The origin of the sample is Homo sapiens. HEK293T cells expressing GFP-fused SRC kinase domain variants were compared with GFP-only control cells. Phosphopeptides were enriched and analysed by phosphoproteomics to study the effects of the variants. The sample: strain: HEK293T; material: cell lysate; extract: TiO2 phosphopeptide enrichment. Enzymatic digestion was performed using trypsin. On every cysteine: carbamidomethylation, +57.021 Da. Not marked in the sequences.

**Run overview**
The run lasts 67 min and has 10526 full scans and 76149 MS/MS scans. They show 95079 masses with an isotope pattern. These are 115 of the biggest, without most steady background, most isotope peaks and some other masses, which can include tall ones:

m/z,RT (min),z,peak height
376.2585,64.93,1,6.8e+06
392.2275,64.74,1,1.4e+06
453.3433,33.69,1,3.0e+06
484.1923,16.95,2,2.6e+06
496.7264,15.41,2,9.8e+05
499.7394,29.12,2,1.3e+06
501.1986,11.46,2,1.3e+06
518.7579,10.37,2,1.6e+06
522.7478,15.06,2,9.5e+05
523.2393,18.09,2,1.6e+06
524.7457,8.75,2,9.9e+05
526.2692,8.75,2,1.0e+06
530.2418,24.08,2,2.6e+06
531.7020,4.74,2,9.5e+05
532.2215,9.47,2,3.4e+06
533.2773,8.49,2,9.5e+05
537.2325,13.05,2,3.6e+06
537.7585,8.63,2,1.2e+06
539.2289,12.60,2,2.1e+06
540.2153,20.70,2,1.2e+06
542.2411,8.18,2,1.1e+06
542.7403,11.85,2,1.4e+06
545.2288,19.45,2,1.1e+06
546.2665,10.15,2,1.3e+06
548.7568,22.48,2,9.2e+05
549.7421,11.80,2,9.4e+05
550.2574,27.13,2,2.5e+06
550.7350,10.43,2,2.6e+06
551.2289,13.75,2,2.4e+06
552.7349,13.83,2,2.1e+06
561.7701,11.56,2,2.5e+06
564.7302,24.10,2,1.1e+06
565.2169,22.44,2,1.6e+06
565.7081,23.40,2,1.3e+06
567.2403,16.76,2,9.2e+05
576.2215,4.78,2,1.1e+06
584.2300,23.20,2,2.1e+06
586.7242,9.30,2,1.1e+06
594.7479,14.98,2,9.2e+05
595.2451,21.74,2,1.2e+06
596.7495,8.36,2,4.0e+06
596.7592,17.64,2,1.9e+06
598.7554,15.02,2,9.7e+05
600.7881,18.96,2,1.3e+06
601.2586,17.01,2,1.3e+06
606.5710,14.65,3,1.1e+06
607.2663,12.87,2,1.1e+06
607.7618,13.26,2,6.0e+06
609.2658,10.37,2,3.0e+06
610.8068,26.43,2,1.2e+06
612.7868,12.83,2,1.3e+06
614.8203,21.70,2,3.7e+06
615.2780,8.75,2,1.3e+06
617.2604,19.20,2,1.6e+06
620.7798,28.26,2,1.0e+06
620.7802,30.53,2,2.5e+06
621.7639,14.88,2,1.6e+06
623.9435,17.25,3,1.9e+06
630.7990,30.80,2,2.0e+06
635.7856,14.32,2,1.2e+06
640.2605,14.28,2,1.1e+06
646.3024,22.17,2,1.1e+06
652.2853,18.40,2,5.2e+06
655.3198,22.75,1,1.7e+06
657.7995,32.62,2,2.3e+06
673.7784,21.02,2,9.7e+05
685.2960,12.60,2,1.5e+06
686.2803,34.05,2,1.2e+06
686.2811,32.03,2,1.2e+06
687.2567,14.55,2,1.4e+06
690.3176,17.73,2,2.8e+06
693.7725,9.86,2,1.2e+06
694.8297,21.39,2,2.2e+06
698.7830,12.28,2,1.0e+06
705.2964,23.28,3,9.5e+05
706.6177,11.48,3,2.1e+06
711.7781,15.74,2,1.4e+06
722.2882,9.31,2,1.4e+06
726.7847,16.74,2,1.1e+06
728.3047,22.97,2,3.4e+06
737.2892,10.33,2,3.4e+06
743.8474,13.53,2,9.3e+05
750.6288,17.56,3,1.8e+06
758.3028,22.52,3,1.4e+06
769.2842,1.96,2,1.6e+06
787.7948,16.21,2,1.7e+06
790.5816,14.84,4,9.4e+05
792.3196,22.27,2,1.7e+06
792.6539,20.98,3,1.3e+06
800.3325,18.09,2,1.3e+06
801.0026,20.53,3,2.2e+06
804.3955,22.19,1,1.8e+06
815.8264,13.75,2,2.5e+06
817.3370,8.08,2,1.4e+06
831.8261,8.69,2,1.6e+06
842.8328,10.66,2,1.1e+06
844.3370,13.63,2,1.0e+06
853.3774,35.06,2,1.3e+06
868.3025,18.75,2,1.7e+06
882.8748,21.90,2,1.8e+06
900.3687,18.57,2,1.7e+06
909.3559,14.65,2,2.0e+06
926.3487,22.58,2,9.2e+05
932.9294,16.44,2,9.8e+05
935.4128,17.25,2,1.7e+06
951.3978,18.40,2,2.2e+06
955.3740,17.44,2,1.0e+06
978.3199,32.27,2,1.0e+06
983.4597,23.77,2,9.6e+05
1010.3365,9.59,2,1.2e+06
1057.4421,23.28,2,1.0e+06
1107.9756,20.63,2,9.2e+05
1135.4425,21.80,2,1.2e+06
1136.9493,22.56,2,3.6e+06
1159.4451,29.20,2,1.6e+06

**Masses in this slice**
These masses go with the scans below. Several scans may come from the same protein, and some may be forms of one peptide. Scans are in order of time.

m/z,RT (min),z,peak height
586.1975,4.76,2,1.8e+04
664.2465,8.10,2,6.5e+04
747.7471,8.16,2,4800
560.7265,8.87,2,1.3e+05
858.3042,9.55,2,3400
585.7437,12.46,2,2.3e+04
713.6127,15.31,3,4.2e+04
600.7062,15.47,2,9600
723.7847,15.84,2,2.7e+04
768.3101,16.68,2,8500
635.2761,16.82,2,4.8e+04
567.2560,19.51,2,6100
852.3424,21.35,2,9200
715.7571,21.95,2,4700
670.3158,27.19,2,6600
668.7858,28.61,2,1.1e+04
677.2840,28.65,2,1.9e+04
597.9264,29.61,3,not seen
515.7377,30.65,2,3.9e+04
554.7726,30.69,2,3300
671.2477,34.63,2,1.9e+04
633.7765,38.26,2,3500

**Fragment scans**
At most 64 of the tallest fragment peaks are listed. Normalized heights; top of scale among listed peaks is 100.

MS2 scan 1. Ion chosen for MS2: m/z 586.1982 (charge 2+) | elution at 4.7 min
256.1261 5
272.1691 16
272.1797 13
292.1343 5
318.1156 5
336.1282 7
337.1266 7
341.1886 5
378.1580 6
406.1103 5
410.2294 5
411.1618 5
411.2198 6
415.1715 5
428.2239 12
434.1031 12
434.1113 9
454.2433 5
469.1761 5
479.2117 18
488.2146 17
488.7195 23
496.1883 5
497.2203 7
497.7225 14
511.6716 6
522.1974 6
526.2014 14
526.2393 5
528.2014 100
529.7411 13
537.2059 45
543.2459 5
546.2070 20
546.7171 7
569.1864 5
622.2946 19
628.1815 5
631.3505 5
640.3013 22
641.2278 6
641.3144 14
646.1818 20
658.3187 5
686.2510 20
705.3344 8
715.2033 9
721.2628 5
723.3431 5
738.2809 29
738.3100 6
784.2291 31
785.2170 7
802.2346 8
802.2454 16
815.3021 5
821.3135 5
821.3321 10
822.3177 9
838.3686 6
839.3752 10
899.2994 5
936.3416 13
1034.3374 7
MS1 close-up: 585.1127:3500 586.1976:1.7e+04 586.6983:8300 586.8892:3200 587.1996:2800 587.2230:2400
Peptide: HDT[Phospho]PDSS[Phospho]PR (0.90) / HDT[Phospho]PDS[Phospho]SPR (0.05)
Protein: BUD13 homolog (BUD13, Q9BRD0)
Interpreted peaks (best match):
| m/z | ion |
|---|---|
| 272.1691 | y2 |
| 336.1282 | b3-H3PO4 |
| 341.1886 | y3-H3PO4 |
| 406.1103 | a3 |
| 411.1618 | y7-H3PO4(2+) |
| 428.2239 | y4-H3PO4 |
| 434.1031 | b3 |
| 526.2014 | y4 |
| 537.2059 | parent-H3PO4(2+) |
| 543.2459 | y5-H3PO4 |
| 628.1815 | b5-H2O |
| 640.3013 | y6-H3PO4 |
| 641.2278 | y5 |
| 646.1818 | b5 |
| 715.2033 | b6-H2O |
| 721.2628 | y6-NH3 |
| 738.2809 | y6 |
| 802.2454 | b7-H3PO4 |
| 821.3135 | y7-H3PO4 |
| 899.2994 | b8-H3PO4 |
| 936.3416 | y8-H3PO4 |
| 1034.3374 | y8 |

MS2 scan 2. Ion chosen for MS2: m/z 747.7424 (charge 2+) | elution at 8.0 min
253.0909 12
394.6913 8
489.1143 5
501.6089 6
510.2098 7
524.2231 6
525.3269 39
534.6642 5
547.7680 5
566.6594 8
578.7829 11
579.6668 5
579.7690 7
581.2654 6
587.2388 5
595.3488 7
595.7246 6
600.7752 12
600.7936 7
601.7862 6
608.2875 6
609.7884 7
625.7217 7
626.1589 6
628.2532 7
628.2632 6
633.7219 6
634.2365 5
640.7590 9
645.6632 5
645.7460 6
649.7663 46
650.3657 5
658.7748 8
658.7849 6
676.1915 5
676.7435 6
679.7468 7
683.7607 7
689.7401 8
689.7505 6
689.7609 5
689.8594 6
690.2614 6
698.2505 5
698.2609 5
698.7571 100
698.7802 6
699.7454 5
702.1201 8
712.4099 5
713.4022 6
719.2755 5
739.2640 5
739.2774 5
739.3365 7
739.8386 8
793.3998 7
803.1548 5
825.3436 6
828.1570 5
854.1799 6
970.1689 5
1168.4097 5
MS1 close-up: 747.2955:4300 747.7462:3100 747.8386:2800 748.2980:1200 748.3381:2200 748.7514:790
Peptide: HDS[Phospho]S[Phospho]DTS[Phospho]PPRR (0.90)
Protein: BUD13 homolog (BUD13, Q9BRD0)
Interpreted peaks:
| m/z | ion |
|---|---|
| 253.0909 | b2 |
| 489.1143 | b4-H3PO4 |
| 525.3269 | y4 |
| 698.7571 | parent-H3PO4(2+) |
| 702.1201 | b5 |
| 803.1548 | b6 |
| 970.1689 | b7 |

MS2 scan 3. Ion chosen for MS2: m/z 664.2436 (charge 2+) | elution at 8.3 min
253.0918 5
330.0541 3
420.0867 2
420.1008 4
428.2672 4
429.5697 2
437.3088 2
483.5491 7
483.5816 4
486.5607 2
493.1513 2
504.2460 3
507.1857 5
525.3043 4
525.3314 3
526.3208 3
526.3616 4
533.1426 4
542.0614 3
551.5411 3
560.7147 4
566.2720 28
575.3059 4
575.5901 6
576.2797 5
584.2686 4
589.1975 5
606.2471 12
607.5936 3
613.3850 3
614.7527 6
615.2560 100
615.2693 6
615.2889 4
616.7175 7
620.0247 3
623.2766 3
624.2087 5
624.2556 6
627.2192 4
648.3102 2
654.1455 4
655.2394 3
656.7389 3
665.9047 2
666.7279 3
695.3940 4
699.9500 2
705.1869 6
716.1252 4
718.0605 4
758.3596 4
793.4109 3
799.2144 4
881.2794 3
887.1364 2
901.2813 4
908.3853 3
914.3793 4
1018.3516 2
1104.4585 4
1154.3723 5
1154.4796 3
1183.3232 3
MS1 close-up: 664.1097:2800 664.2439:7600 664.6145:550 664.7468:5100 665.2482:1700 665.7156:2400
Peptide: HDS[Phospho]DTS[Phospho]PPRR (0.60) / HDS[Phospho]DT[Phospho]SPPRR (0.40)
Protein: BUD13 homolog (BUD13, Q9BRD0)
Interpreted peaks (best match):
| m/z | ion |
|---|---|
| 253.0918 | b2 |
| 420.0867 | b3 |
| 428.2672 | y3 |
| 615.2560 | parent-H3PO4(2+) |
| 655.2394 | parent-H2O(2+) |
| 695.3940 | y6-H3PO4 |
| 705.1869 | b6-H3PO4 |
| 908.3853 | y7 |

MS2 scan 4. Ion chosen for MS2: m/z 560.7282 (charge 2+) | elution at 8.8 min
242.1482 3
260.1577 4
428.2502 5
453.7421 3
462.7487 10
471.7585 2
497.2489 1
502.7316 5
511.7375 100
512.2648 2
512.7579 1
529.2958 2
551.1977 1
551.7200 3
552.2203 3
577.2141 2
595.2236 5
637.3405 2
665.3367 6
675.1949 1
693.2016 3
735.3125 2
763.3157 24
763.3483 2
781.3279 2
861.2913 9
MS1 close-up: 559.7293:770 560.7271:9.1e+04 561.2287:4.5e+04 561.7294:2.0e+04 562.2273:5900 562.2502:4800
Peptide: no reliable match

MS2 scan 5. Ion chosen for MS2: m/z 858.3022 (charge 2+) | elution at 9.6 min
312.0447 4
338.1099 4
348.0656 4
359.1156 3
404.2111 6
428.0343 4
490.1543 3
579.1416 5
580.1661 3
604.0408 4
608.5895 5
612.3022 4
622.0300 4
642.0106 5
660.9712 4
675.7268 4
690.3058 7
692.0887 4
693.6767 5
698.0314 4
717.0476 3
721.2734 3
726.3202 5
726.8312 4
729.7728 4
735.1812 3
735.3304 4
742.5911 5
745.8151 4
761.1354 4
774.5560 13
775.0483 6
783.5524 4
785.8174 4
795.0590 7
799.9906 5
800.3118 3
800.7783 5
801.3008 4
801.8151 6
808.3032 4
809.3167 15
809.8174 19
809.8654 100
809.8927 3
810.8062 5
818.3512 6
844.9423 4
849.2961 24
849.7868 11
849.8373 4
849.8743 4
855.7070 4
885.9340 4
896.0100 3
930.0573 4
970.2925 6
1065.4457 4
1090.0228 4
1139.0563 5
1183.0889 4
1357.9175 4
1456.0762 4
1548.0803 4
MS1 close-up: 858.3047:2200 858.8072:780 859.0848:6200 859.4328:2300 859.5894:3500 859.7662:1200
Peptide: EES[Phospho]GDEDEDDPDKR (0.60) / another sequence or form (0.40)
Protein: Histone deacetylase 1 (HDAC1, Q13547), if the peptide is right
Interpreted peaks:
| m/z | ion |
|---|---|
| 612.3022 | y5-H2O |
| 809.3167 | parent-H3PO4(2+) |
| 809.8174 | parent-H3PO4(2+) isotope |
| 849.2961 | parent-H2O(2+) |
| 849.7868 | parent-NH3(2+) |

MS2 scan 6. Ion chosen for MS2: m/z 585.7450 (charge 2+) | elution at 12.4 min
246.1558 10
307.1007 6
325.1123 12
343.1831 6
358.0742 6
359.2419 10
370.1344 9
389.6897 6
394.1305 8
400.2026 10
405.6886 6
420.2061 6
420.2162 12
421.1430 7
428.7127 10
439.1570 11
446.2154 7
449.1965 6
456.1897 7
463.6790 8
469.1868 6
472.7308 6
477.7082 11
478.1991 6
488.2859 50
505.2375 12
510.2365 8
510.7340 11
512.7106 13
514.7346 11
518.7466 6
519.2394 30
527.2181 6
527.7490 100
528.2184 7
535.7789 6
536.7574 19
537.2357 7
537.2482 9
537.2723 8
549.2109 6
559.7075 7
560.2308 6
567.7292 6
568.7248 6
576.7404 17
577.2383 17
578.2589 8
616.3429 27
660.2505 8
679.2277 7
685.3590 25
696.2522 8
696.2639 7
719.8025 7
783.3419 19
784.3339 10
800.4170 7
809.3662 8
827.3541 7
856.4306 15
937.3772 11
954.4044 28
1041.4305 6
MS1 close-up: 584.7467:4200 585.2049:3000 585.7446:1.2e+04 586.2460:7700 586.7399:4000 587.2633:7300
Peptide: ESGNS[Phospho]QELAR (0.99)
Protein: RNA N(6)-adenosine-methyltransferase METTL16 (METTL16, Q86W50)
Interpreted peaks:
| m/z | ion |
|---|---|
| 246.1558 | y2 |
| 343.1831 | y6-H3PO4(2+) |
| 359.2419 | y3 |
| 370.1344 | b4-H2O |
| 400.2026 | y7-H3PO4(2+) |
| 428.7127 | y8-H3PO4(2+) |
| 449.1965 | y7(2+) |
| 469.1868 | y8-NH3(2+) |
| 477.7082 | y8(2+) |
| 488.2859 | y4 |
| 512.7106 | y9-NH3(2+) |
| 536.7574 | parent-H3PO4(2+) |
| 576.7404 | parent-H2O(2+) |
| 577.2383 | parent-NH3(2+) |
| 616.3429 | y5 |
| 685.3590 | y6-H3PO4 |
| 783.3419 | y6 |
| 827.3541 | b8-H3PO4 |
| 856.4306 | y8-H3PO4 |
| 937.3772 | y8-NH3 |
| 954.4044 | y8 |
| 1041.4305 | y9 |

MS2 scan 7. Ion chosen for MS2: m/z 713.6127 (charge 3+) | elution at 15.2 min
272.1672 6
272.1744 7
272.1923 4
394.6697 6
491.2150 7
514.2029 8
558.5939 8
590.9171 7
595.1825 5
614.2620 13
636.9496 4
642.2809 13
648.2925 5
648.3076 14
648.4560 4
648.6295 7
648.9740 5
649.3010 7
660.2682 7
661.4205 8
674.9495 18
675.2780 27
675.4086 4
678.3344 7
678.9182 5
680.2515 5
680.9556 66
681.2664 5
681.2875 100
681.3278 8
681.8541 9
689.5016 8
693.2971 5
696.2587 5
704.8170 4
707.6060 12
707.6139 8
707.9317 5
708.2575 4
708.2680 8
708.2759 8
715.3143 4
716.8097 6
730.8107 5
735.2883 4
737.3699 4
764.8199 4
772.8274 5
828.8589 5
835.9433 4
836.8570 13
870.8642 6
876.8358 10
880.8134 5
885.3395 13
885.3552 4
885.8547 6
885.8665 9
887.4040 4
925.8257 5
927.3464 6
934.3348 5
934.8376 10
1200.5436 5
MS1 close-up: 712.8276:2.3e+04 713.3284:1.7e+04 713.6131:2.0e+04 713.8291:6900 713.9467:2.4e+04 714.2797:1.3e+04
Peptide: NSS[Phospho]PEDRYEEQERS[Phospho]PR (0.60) / NS[Phospho]SPEDRYEEQERS[Phospho]PR (0.20) / NSS[Phospho]PEDRY[Phospho]EEQERSPR (0.05)
Protein: Pre-mRNA-splicing factor CWC22 homolog (CWC22, Q9HCG8)
Interpreted peaks (best match):
| m/z | ion |
|---|---|
| 272.1744 | y2 |
| 491.2150 | y7(2+) |
| 590.9171 | y13(3+) |
| 595.1825 | b5 |
| 680.9556 | parent-H3PO4(3+) |
| 681.2875 | parent-H3PO4(3+) isotope |
| 707.6060 | parent-H2O(3+) |
| 707.9317 | parent-NH3(3+) |
| 708.2575 | b11(2+) |
| 708.2680 | parent-NH3(3+) isotope |
| 715.3143 | y10(2+) |
| 772.8274 | y11(2+) |
| 885.3395 | b14-H3PO4(2+) |
| 885.8665 | y13(2+) |
| 925.8257 | b14-NH3(2+) |
| 934.3348 | b14(2+) |
| 934.8376 | b14(2+) isotope |

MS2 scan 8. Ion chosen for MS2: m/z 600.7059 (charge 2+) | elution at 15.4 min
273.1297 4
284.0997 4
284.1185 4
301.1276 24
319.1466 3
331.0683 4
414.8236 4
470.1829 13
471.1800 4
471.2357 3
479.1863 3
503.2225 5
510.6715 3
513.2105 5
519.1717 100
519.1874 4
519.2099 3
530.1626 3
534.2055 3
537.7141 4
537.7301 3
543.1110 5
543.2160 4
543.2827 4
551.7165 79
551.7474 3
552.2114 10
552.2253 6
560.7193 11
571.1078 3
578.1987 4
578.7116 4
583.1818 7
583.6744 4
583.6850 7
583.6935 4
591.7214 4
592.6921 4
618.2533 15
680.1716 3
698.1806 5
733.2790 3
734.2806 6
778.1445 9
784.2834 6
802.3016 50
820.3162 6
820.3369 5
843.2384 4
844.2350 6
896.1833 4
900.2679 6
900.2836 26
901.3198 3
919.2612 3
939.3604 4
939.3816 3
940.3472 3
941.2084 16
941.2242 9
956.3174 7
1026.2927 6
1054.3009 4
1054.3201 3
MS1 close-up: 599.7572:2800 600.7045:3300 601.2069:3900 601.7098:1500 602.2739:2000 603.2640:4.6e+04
Peptide: YHS[Phospho]DDY[Phospho]IK (0.99)
Protein: Histone deacetylase 1 (HDAC1, Q13547)
Interpreted peaks:
| m/z | ion |
|---|---|
| 301.1276 | b2 |
| 470.1829 | y7-H3PO4(2+) |
| 503.2225 | y3 |
| 519.1717 | y7(2+) |
| 551.7165 | parent-H3PO4(2+) |
| 618.2533 | y4 |
| 680.1716 | b5-H2O |
| 698.1806 | b5 |
| 733.2790 | y5 |
| 802.3016 | y6-H3PO4 |
| 843.2384 | b6-H3PO4 |
| 900.2836 | y6 |
| 939.3604 | y7-H3PO4 |
| 941.2084 | b6 |
| 956.3174 | b7-H3PO4 |
| 1026.2927 | a7 |
| 1054.3009 | b7 |

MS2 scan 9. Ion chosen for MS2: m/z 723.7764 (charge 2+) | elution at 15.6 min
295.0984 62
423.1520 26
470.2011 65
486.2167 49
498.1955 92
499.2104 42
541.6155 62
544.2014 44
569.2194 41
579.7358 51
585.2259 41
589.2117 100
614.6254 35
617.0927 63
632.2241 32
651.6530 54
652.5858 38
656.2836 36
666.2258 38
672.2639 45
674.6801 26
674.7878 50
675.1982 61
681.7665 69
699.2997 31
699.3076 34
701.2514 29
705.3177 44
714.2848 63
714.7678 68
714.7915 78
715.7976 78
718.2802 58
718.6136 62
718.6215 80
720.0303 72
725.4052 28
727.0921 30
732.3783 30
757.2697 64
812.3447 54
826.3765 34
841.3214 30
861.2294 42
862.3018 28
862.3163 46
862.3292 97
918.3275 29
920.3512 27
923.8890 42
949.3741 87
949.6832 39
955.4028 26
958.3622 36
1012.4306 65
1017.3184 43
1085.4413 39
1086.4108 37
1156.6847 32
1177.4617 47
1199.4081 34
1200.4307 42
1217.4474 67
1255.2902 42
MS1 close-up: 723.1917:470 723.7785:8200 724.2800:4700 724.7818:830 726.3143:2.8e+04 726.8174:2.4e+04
Peptide: SSDAHSSWY[Phospho]NGR (0.90)
Protein: RNA-binding motif protein, X-linked 2 (RBMX2, Q9Y388)
Interpreted peaks:
| m/z | ion |
|---|---|
| 423.1520 | y6-NH3(2+) |
| 470.2011 | a5 |
| 498.1955 | b5 |
| 585.2259 | b6 |
| 589.2117 | y4 |
| 672.2639 | b7 |
| 674.7878 | parent-H3PO4(2+) |
| 714.7678 | parent-H2O(2+) |
| 862.3292 | y6 |
| 949.3741 | y7 |
| 1086.4108 | y8 |

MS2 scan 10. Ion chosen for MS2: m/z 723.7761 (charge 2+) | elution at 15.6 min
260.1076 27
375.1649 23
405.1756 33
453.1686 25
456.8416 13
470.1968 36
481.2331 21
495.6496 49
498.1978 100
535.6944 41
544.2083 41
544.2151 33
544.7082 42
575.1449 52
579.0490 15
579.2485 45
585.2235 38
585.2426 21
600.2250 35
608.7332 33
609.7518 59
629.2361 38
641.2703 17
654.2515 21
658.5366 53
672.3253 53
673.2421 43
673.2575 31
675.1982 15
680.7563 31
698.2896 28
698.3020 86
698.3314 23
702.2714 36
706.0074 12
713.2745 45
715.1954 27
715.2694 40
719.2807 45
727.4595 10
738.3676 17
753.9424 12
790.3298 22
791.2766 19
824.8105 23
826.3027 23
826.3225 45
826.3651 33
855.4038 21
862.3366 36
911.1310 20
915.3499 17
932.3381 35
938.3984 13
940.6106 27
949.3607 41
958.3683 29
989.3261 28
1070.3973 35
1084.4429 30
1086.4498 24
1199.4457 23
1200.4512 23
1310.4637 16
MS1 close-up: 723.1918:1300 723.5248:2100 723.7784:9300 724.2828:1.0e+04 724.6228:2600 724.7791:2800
The same precursor as scan 9 and at about the same time. Recurring here: scan 9's b5, b6, y6 and y7.
Peptide: SSDAHSSWY[Phospho]NGR (0.60) / another sequence or form (0.40)
Protein: RNA-binding motif protein, X-linked 2 (RBMX2, Q9Y388), if the peptide is right
Interpreted peaks:
| m/z | ion |
|---|---|
| 470.1968 | a5 |
| 498.1978 | b5 |
| 585.2235 | b6 |
| 654.2515 | b7-H2O |
| 715.2694 | parent-NH3(2+) |
| 862.3366 | y6 |
| 932.3381 | y7-NH3 |
| 949.3607 | y7 |

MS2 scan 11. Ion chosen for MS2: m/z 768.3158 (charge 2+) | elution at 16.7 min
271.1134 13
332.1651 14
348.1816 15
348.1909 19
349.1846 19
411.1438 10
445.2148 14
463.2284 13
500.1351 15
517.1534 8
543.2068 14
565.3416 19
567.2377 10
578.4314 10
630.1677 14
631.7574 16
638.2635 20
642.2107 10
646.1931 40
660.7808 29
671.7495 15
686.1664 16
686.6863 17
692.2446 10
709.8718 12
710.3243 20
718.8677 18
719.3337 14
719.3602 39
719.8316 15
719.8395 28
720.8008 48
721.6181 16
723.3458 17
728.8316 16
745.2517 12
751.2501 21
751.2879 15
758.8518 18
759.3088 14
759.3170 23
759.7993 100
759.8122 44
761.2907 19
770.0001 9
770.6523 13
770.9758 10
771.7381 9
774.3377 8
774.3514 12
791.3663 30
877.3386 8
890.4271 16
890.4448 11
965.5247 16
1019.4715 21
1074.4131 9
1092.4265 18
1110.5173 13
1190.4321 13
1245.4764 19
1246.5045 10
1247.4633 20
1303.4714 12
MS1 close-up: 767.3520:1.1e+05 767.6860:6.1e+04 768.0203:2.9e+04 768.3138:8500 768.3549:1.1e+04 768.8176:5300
Peptide: CLY[Phospho]EVGRDDNSK (0.90)
Protein: ATPase family AAA domain-containing protein 5 (ATAD5, Q96QE3)
Interpreted peaks:
| m/z | ion |
|---|---|
| 348.1909 | y3 |
| 517.1534 | b3 |
| 631.7574 | y10(2+) |
| 646.1931 | b4 |
| 719.3337 | parent-H3PO4(2+) |
| 719.8316 | parent-H3PO4(2+) isotope |
| 745.2517 | b5 |
| 759.3088 | parent-H2O(2+) |
| 759.7993 | parent-NH3(2+) |
| 774.3377 | y7-NH3 |
| 791.3663 | y7 |
| 890.4271 | y8 |
| 1019.4715 | y9 |
| 1245.4764 | y10-NH3 |

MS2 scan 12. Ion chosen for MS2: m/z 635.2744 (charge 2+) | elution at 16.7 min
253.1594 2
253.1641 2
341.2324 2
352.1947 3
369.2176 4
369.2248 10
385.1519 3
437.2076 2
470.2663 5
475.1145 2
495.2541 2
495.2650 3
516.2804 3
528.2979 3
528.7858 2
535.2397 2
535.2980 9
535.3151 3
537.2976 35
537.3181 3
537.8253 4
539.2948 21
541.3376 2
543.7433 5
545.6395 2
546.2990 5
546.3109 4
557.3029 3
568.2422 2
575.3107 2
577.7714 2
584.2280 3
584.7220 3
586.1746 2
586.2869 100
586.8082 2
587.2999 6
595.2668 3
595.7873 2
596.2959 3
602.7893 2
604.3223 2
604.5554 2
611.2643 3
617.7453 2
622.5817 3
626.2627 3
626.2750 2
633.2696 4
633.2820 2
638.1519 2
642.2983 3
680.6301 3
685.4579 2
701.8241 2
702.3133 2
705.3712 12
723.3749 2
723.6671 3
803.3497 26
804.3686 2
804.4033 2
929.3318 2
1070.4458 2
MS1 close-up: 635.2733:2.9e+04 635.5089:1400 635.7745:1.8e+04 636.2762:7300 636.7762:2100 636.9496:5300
Peptide: LRAES[Phospho]PS[Phospho]PPR (0.90)
Protein: Motor neuron and pancreas homeobox protein 1 (MNX1, P50219)
Interpreted peaks:
| m/z | ion |
|---|---|
| 253.1641 | b2-NH3 |
| 341.2324 | b3 |
| 352.1947 | y3-NH3 |
| 369.2248 | y3 |
| 470.2663 | b4 |
| 535.2980 | y5-H3PO4 |
| 539.2948 | b5-H3PO4 |
| 586.2869 | parent-H3PO4(2+) |
| 626.2627 | parent-H2O(2+) |
| 633.2696 | y5 |
| 803.3497 | b7-H3PO4 |
| 929.3318 | y7 |

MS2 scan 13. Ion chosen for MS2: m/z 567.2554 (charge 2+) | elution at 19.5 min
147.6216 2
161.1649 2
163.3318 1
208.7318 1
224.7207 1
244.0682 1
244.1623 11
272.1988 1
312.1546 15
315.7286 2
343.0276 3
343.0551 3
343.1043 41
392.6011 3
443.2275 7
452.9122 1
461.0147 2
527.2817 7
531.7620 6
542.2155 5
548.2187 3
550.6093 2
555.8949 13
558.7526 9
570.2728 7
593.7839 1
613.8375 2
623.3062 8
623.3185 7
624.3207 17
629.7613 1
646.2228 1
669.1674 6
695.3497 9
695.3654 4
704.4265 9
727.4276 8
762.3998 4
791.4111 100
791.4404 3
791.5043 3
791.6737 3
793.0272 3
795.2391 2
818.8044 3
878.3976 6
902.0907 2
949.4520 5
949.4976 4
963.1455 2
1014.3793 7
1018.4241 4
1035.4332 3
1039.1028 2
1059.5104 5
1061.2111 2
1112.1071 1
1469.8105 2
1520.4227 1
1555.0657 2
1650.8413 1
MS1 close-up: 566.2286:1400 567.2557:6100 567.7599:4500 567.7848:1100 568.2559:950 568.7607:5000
Peptide: VY[Phospho]PAPSYTR (0.80) / another sequence or form (0.20)
Protein: Roquin-1 (RC3H1, Q5TC82), if the peptide is right
Interpreted peaks:
| m/z | ion |
|---|---|
| 343.1043 | b2 |
| 558.7526 | parent-NH3(2+) |
| 623.3185 | y5 |
| 791.4111 | y7 |

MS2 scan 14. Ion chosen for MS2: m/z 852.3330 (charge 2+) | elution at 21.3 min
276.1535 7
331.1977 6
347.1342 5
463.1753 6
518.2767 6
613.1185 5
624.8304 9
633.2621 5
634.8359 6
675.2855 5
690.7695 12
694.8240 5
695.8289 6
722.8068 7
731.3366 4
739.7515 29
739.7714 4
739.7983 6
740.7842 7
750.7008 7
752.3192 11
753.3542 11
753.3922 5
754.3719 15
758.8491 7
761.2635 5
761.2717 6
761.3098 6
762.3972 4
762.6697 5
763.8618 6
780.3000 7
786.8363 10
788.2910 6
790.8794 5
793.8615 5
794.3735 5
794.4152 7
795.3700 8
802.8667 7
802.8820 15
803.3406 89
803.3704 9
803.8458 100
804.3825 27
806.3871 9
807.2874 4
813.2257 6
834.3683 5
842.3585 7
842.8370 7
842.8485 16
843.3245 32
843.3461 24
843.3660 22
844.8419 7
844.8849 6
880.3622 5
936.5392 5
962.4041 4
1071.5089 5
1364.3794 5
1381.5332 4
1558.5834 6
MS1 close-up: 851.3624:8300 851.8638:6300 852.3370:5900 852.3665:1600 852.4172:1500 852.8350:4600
Peptide: unassigned

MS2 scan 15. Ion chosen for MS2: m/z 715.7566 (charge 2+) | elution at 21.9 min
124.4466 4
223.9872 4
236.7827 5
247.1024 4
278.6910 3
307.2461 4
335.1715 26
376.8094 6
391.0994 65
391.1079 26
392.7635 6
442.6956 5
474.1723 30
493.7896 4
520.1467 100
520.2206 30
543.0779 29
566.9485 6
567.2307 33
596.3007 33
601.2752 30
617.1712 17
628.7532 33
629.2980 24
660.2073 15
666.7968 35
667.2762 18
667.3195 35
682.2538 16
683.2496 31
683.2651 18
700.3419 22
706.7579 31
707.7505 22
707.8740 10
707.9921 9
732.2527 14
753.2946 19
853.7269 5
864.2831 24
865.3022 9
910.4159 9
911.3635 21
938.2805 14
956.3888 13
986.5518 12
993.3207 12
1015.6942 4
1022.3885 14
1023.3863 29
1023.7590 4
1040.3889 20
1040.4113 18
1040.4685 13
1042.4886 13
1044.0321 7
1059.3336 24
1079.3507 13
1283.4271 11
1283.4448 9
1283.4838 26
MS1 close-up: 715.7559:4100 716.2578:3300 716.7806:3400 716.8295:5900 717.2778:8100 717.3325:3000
Peptide: FY[Phospho]EGTADEMCK (0.99)
Protein: Hydroxyacylglutathione hydrolase, mitochondrial (HAGH, Q16775)
Interpreted peaks:
| m/z | ion |
|---|---|
| 391.1079 | b2 |
| 520.1467 | b3 |
| 567.2307 | y4 |
| 660.2073 | b5-H2O |
| 682.2538 | y5 |
| 706.7579 | parent-H2O(2+) |
| 753.2946 | y6 |
| 864.2831 | b7 |
| 911.3635 | y8 |
| 993.3207 | b8 |
| 1022.3885 | y9-H2O |
| 1023.3863 | y9-NH3 |
| 1040.4113 | y9 |
| 1283.4271 | y10 |

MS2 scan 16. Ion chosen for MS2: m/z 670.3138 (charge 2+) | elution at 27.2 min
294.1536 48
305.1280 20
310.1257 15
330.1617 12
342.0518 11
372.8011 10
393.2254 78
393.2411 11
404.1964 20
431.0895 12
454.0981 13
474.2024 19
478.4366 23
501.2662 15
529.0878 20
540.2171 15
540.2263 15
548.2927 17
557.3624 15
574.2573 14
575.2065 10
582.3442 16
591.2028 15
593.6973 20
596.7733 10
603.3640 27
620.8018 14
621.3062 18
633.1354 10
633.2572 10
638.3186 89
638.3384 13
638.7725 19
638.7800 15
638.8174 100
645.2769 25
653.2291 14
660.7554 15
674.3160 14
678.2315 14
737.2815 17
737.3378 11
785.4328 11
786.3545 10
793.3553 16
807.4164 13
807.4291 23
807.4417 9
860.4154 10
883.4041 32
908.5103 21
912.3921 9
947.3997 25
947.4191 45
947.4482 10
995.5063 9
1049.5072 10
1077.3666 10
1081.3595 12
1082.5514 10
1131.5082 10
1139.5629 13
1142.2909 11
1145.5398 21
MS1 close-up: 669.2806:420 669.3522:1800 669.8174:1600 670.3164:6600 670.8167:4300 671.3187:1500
Peptide: HGVVPLATY[Phospho]M[Oxidation]R (0.85) / another sequence or form (0.15)
Protein: Large ribosomal subunit protein eL21 (RPL21, P46778)
Interpreted peaks:
| m/z | ion |
|---|---|
| 294.1536 | b3 |
| 305.1280 | y2-NH3 |
| 393.2254 | b4 |
| 474.2024 | y7(2+) |
| 574.2573 | b10-H2O(2+) |
| 603.3640 | b6 |
| 638.3186 | parent-CH4SO(2+) |
| 737.2815 | y5 |
| 786.3545 | y6-CH4SO |
| 883.4041 | y7-CH4SO |
| 947.3997 | y7 |
| 1145.5398 | y9 |

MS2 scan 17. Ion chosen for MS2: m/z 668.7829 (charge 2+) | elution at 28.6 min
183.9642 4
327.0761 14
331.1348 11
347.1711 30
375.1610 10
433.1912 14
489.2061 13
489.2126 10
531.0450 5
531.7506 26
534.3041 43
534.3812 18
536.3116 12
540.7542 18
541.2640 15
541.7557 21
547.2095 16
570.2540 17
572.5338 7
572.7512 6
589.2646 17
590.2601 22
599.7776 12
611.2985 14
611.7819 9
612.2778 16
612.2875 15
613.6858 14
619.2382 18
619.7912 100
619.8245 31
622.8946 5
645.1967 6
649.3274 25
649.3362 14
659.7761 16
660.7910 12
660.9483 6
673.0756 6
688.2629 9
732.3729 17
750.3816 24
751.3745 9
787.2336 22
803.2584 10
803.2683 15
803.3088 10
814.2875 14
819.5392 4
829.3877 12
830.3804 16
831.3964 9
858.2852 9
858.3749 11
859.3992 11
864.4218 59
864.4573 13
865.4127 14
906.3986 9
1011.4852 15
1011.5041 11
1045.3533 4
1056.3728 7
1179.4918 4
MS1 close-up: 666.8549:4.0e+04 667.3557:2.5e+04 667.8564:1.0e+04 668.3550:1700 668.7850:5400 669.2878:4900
Peptide: S[Phospho]ASFNTDPYVR (0.55) / SAS[Phospho]FNTDPYVR (0.45)
Protein: Protein argonaute-2 (AGO2, Q9UKV8)
Interpreted peaks (best match):
| m/z | ion |
|---|---|
| 375.1610 | b4-H3PO4 |
| 489.2061 | b5-H3PO4 |
| 534.3041 | y4 |
| 540.7542 | y9-H2O(2+) |
| 590.2601 | b6-H3PO4 |
| 619.7912 | parent-H3PO4(2+) |
| 649.3274 | y5 |
| 659.7761 | parent-H2O(2+) |
| 732.3729 | y6-H2O |
| 750.3816 | y6 |
| 803.2584 | b7 |
| 864.4218 | y7 |
| 1011.4852 | y8 |
| 1045.3533 | b9-H2O |

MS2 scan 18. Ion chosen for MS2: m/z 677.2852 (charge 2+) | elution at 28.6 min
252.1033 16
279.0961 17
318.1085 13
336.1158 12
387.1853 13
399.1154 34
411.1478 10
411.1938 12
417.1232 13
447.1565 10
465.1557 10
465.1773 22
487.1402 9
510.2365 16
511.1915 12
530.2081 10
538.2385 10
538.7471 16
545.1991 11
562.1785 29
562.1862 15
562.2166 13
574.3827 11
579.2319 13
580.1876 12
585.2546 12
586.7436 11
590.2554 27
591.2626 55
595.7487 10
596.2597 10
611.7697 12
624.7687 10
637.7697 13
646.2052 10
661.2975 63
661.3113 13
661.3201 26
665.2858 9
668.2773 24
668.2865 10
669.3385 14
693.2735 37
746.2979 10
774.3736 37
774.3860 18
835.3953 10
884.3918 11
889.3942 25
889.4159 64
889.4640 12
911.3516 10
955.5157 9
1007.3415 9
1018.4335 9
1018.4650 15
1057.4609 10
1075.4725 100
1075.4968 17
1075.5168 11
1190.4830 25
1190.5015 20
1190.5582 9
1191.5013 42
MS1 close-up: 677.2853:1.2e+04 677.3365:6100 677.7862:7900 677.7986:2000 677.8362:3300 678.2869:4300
Peptide: YDGEDLAY[Phospho]TVK (0.99)
Protein: Fibronectin type-III domain-containing protein 3A (FNDC3A, Q9Y2H6)
Interpreted peaks:
| m/z | ion |
|---|---|
| 279.0961 | b2 |
| 318.1085 | b3-H2O |
| 336.1158 | b3 |
| 417.1232 | internal-DGED |
| 447.1565 | b4-H2O |
| 465.1557 | b4 |
| 538.2385 | y9(2+) |
| 562.1785 | b5-H2O |
| 580.1876 | b5 |
| 586.7436 | y10-H2O(2+) |
| 590.2554 | y4 |
| 595.7487 | y10(2+) |
| 661.2975 | y5 |
| 668.2773 | parent-H2O(2+) |
| 693.2735 | b6 |
| 746.2979 | b7-H2O |
| 774.3736 | y6 |
| 889.4159 | y7 |
| 1007.3415 | b8 |
| 1018.4335 | y8 |
| 1057.4609 | y9-H2O |
| 1075.4725 | y9 |
| 1190.5015 | y10 |

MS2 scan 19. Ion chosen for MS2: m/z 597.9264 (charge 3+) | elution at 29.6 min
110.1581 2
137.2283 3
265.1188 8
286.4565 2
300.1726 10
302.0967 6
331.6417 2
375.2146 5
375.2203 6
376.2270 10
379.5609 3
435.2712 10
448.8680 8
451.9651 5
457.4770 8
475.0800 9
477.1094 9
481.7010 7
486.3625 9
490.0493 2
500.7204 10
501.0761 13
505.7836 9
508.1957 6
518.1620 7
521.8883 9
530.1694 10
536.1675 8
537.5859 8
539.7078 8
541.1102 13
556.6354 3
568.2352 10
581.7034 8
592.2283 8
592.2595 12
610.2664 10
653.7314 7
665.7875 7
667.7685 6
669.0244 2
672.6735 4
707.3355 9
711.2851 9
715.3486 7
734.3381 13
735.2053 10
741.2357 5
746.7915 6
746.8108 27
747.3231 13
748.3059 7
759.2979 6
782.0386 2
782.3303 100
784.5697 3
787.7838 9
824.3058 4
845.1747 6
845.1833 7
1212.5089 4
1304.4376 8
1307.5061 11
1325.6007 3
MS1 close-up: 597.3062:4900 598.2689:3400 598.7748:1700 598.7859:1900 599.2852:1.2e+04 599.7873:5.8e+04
Peptide: DLAASDDY[Phospho]RGCLDLK (0.99)
Protein: Deoxynucleotidyltransferase terminal-interacting protein 1 (DNTTIP1, Q9H147)
Interpreted peaks:
| m/z | ion |
|---|---|
| 375.2203 | y3 |
| 592.2595 | parent-NH3(3+) |
| 610.2664 | y9(2+) |
| 667.7685 | y10(2+) |
| 711.2851 | y11(2+) |
| 746.8108 | y12(2+) |
| 782.3303 | y13(2+) |
| 1304.4376 | b11 |

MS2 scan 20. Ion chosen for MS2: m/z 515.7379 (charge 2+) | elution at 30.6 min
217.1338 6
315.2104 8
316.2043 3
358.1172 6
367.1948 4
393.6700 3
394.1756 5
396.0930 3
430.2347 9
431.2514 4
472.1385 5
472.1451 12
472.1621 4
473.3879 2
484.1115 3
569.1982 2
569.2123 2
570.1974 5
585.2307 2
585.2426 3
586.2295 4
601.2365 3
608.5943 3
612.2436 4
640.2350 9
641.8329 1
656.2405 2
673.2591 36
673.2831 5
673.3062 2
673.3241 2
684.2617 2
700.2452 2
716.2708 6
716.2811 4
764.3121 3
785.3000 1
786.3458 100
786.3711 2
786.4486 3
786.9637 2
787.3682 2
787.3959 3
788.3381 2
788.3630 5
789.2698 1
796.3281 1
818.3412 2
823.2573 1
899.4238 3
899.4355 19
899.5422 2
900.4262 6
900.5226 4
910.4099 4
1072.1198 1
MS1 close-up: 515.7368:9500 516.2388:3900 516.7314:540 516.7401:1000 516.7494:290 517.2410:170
Peptide: MLIY[Phospho]DPAK (0.99)
Protein: Cyclin-dependent kinase 1 (CDK1, P06493)
Interpreted peaks:
| m/z | ion |
|---|---|
| 217.1338 | a2 |
| 393.6700 | y6(2+) |
| 430.2347 | y4 |
| 472.1451 | internal-IY[Phospho]D |
| 569.1982 | internal-IY[Phospho]DP |
| 585.2307 | internal-LIY[Phospho]D |
| 601.2365 | b4 |
| 656.2405 | y5-NH3 |
| 673.2591 | y5 |
| 716.2708 | b5 |
| 786.3458 | y6 |
| 899.4238 | y7 |

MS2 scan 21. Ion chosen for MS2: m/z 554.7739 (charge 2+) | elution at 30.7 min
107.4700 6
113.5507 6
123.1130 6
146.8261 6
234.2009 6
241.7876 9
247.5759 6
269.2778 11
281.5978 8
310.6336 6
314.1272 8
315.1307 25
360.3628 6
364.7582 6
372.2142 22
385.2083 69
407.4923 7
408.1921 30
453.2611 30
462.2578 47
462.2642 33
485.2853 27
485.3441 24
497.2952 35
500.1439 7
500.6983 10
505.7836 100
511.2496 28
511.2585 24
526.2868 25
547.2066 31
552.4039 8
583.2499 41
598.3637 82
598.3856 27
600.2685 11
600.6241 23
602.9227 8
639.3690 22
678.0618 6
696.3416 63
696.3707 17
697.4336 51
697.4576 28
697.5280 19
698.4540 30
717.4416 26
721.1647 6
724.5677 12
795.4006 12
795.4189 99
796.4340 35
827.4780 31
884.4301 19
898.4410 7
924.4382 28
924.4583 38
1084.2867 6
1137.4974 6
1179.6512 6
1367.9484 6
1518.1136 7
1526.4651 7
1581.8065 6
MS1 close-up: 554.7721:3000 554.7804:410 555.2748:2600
Peptide: SPEVLLGS[Phospho]AR (0.99)
Protein: Cyclin-dependent kinase 1 (CDK1, P06493)
Interpreted peaks:
| m/z | ion |
|---|---|
| 462.2642 | y9-H3PO4(2+) |
| 485.2853 | y5-H3PO4 |
| 505.7836 | parent-H3PO4(2+) |
| 511.2585 | y9(2+) |
| 526.2868 | b5 |
| 583.2499 | y5 |
| 598.3637 | y6-H3PO4 |
| 639.3690 | b6 |
| 696.3416 | y6 |
| 697.4336 | y7-H3PO4 |
| 795.4189 | y7 |
| 924.4583 | y8 |

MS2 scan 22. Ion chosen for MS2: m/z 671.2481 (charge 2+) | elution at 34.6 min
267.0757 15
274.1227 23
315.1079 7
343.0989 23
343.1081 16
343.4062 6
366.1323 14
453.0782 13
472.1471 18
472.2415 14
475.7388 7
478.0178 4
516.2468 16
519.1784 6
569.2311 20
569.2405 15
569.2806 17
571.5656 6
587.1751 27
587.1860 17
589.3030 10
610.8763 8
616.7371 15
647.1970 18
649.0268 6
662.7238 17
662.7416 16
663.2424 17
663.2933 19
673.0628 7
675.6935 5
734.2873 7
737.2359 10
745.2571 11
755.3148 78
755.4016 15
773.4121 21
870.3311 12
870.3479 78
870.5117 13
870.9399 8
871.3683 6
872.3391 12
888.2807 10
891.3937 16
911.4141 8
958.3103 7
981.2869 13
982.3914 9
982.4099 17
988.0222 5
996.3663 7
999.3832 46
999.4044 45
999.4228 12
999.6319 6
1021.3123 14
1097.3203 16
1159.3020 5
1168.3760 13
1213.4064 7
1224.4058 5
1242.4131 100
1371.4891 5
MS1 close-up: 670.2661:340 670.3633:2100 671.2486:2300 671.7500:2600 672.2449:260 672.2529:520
Peptide: VY[Phospho]EDWDCFK (0.99)
Protein: Mini-chromosome maintenance complex-binding protein (MCMBP, Q9BTE3)
Interpreted peaks:
| m/z | ion |
|---|---|
| 315.1079 | a2 |
| 343.1081 | b2 |
| 472.1471 | b3 |
| 569.2405 | y4 |
| 587.1751 | b4 |
| 662.7416 | parent-NH3(2+) |
| 663.2424 | parent-NH3(2+) isotope |
| 755.3148 | y5 |
| 870.3479 | y6 |
| 888.2807 | b6 |
| 999.3832 | y7 |
| 1224.4058 | y8-H2O |
| 1242.4131 | y8 |

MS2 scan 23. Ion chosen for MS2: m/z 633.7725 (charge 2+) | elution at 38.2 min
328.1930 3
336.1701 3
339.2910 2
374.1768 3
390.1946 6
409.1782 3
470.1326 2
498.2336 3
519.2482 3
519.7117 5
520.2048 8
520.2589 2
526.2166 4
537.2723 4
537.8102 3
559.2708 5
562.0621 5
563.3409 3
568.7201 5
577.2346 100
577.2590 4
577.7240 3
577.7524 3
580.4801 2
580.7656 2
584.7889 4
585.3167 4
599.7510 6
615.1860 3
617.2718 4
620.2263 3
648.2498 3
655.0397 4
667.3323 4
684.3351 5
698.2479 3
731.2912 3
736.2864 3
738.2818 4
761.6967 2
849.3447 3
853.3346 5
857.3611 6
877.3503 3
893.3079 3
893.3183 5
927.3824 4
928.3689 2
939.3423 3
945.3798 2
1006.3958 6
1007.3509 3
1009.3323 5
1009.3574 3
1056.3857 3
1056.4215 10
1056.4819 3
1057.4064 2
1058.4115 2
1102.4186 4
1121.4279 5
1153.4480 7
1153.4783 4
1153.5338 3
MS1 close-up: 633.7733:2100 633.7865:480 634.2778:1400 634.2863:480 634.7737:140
Peptide: LPEY[Phospho]FFENK (0.90)
Protein: Fanconi anemia group D2 protein (FANCD2, Q9BXW9)
Interpreted peaks:
| m/z | ion |
|---|---|
| 390.1946 | y3 |
| 470.1326 | internal-PEY[Phospho] |
| 519.2482 | y4-H2O |
| 519.7117 | y7-H2O(2+) |
| 537.2723 | y4 |
| 568.7201 | y8-NH3(2+) |
| 577.2346 | y8(2+) |
| 584.7889 | parent-H3PO4(2+) |
| 684.3351 | y5 |
| 877.3503 | b6 |
| 893.3079 | internal-PEY[Phospho]FFE |
| 927.3824 | y6 |
| 1006.3958 | b7 |
| 1056.4215 | y7 |
| 1102.4186 | b8-H2O |
| 1153.4480 | y8 |

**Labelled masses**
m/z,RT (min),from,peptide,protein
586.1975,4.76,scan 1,HDT[Phospho]PDSS[Phospho]PR (site uncertain),BUD13
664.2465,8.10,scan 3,HDS[Phospho]DTS[Phospho]PPRR (site uncertain),BUD13
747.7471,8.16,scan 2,HDS[Phospho]S[Phospho]DTS[Phospho]PPRR,BUD13
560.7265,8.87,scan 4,unknown,-
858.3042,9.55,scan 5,EES[Phospho]GDEDEDDPDKR (uncertain),"HDAC1, if the peptide is right"
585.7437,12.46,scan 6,ESGNS[Phospho]QELAR,METTL16
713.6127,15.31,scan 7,NSS[Phospho]PEDRYEEQERS[Phospho]PR (site uncertain),CWC22
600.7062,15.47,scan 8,YHS[Phospho]DDY[Phospho]IK,HDAC1
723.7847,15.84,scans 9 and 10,SSDAHSSWY[Phospho]NGR,RBMX2
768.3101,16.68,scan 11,CLY[Phospho]EVGRDDNSK,ATAD5
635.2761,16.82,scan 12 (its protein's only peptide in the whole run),LRAES[Phospho]PS[Phospho]PPR,MNX1 (rests on one peptide)
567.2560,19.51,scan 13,VY[Phospho]PAPSYTR (uncertain),"RC3H1, if the peptide is right"
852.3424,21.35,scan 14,unknown,-
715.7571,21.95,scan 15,FY[Phospho]EGTADEMCK,HAGH
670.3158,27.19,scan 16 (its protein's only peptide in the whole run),HGVVPLATY[Phospho]M[Oxidation]R,RPL21 (rests on one peptide)
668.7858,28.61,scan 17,S[Phospho]ASFNTDPYVR (site uncertain),AGO2
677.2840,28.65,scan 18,YDGEDLAY[Phospho]TVK,FNDC3A
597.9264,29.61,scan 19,DLAASDDY[Phospho]RGCLDLK,DNTTIP1
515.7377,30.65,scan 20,MLIY[Phospho]DPAK,CDK1
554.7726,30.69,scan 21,SPEVLLGS[Phospho]AR,CDK1
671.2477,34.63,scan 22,VY[Phospho]EDWDCFK,MCMBP
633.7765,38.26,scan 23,LPEY[Phospho]FFENK,FANCD2

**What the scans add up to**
- Scans 1, 2 and 3: 3 peptides of BUD13 homolog (BUD13, Q9BRD0). These scans cover residues 121-129, 170-179 and 182-192 of its 619 residues.
- Scans 20 and 21: 2 peptides of Cyclin-dependent kinase 1 (CDK1, P06493). These scans cover residues 171-180 and 267-274 of its 297 residues.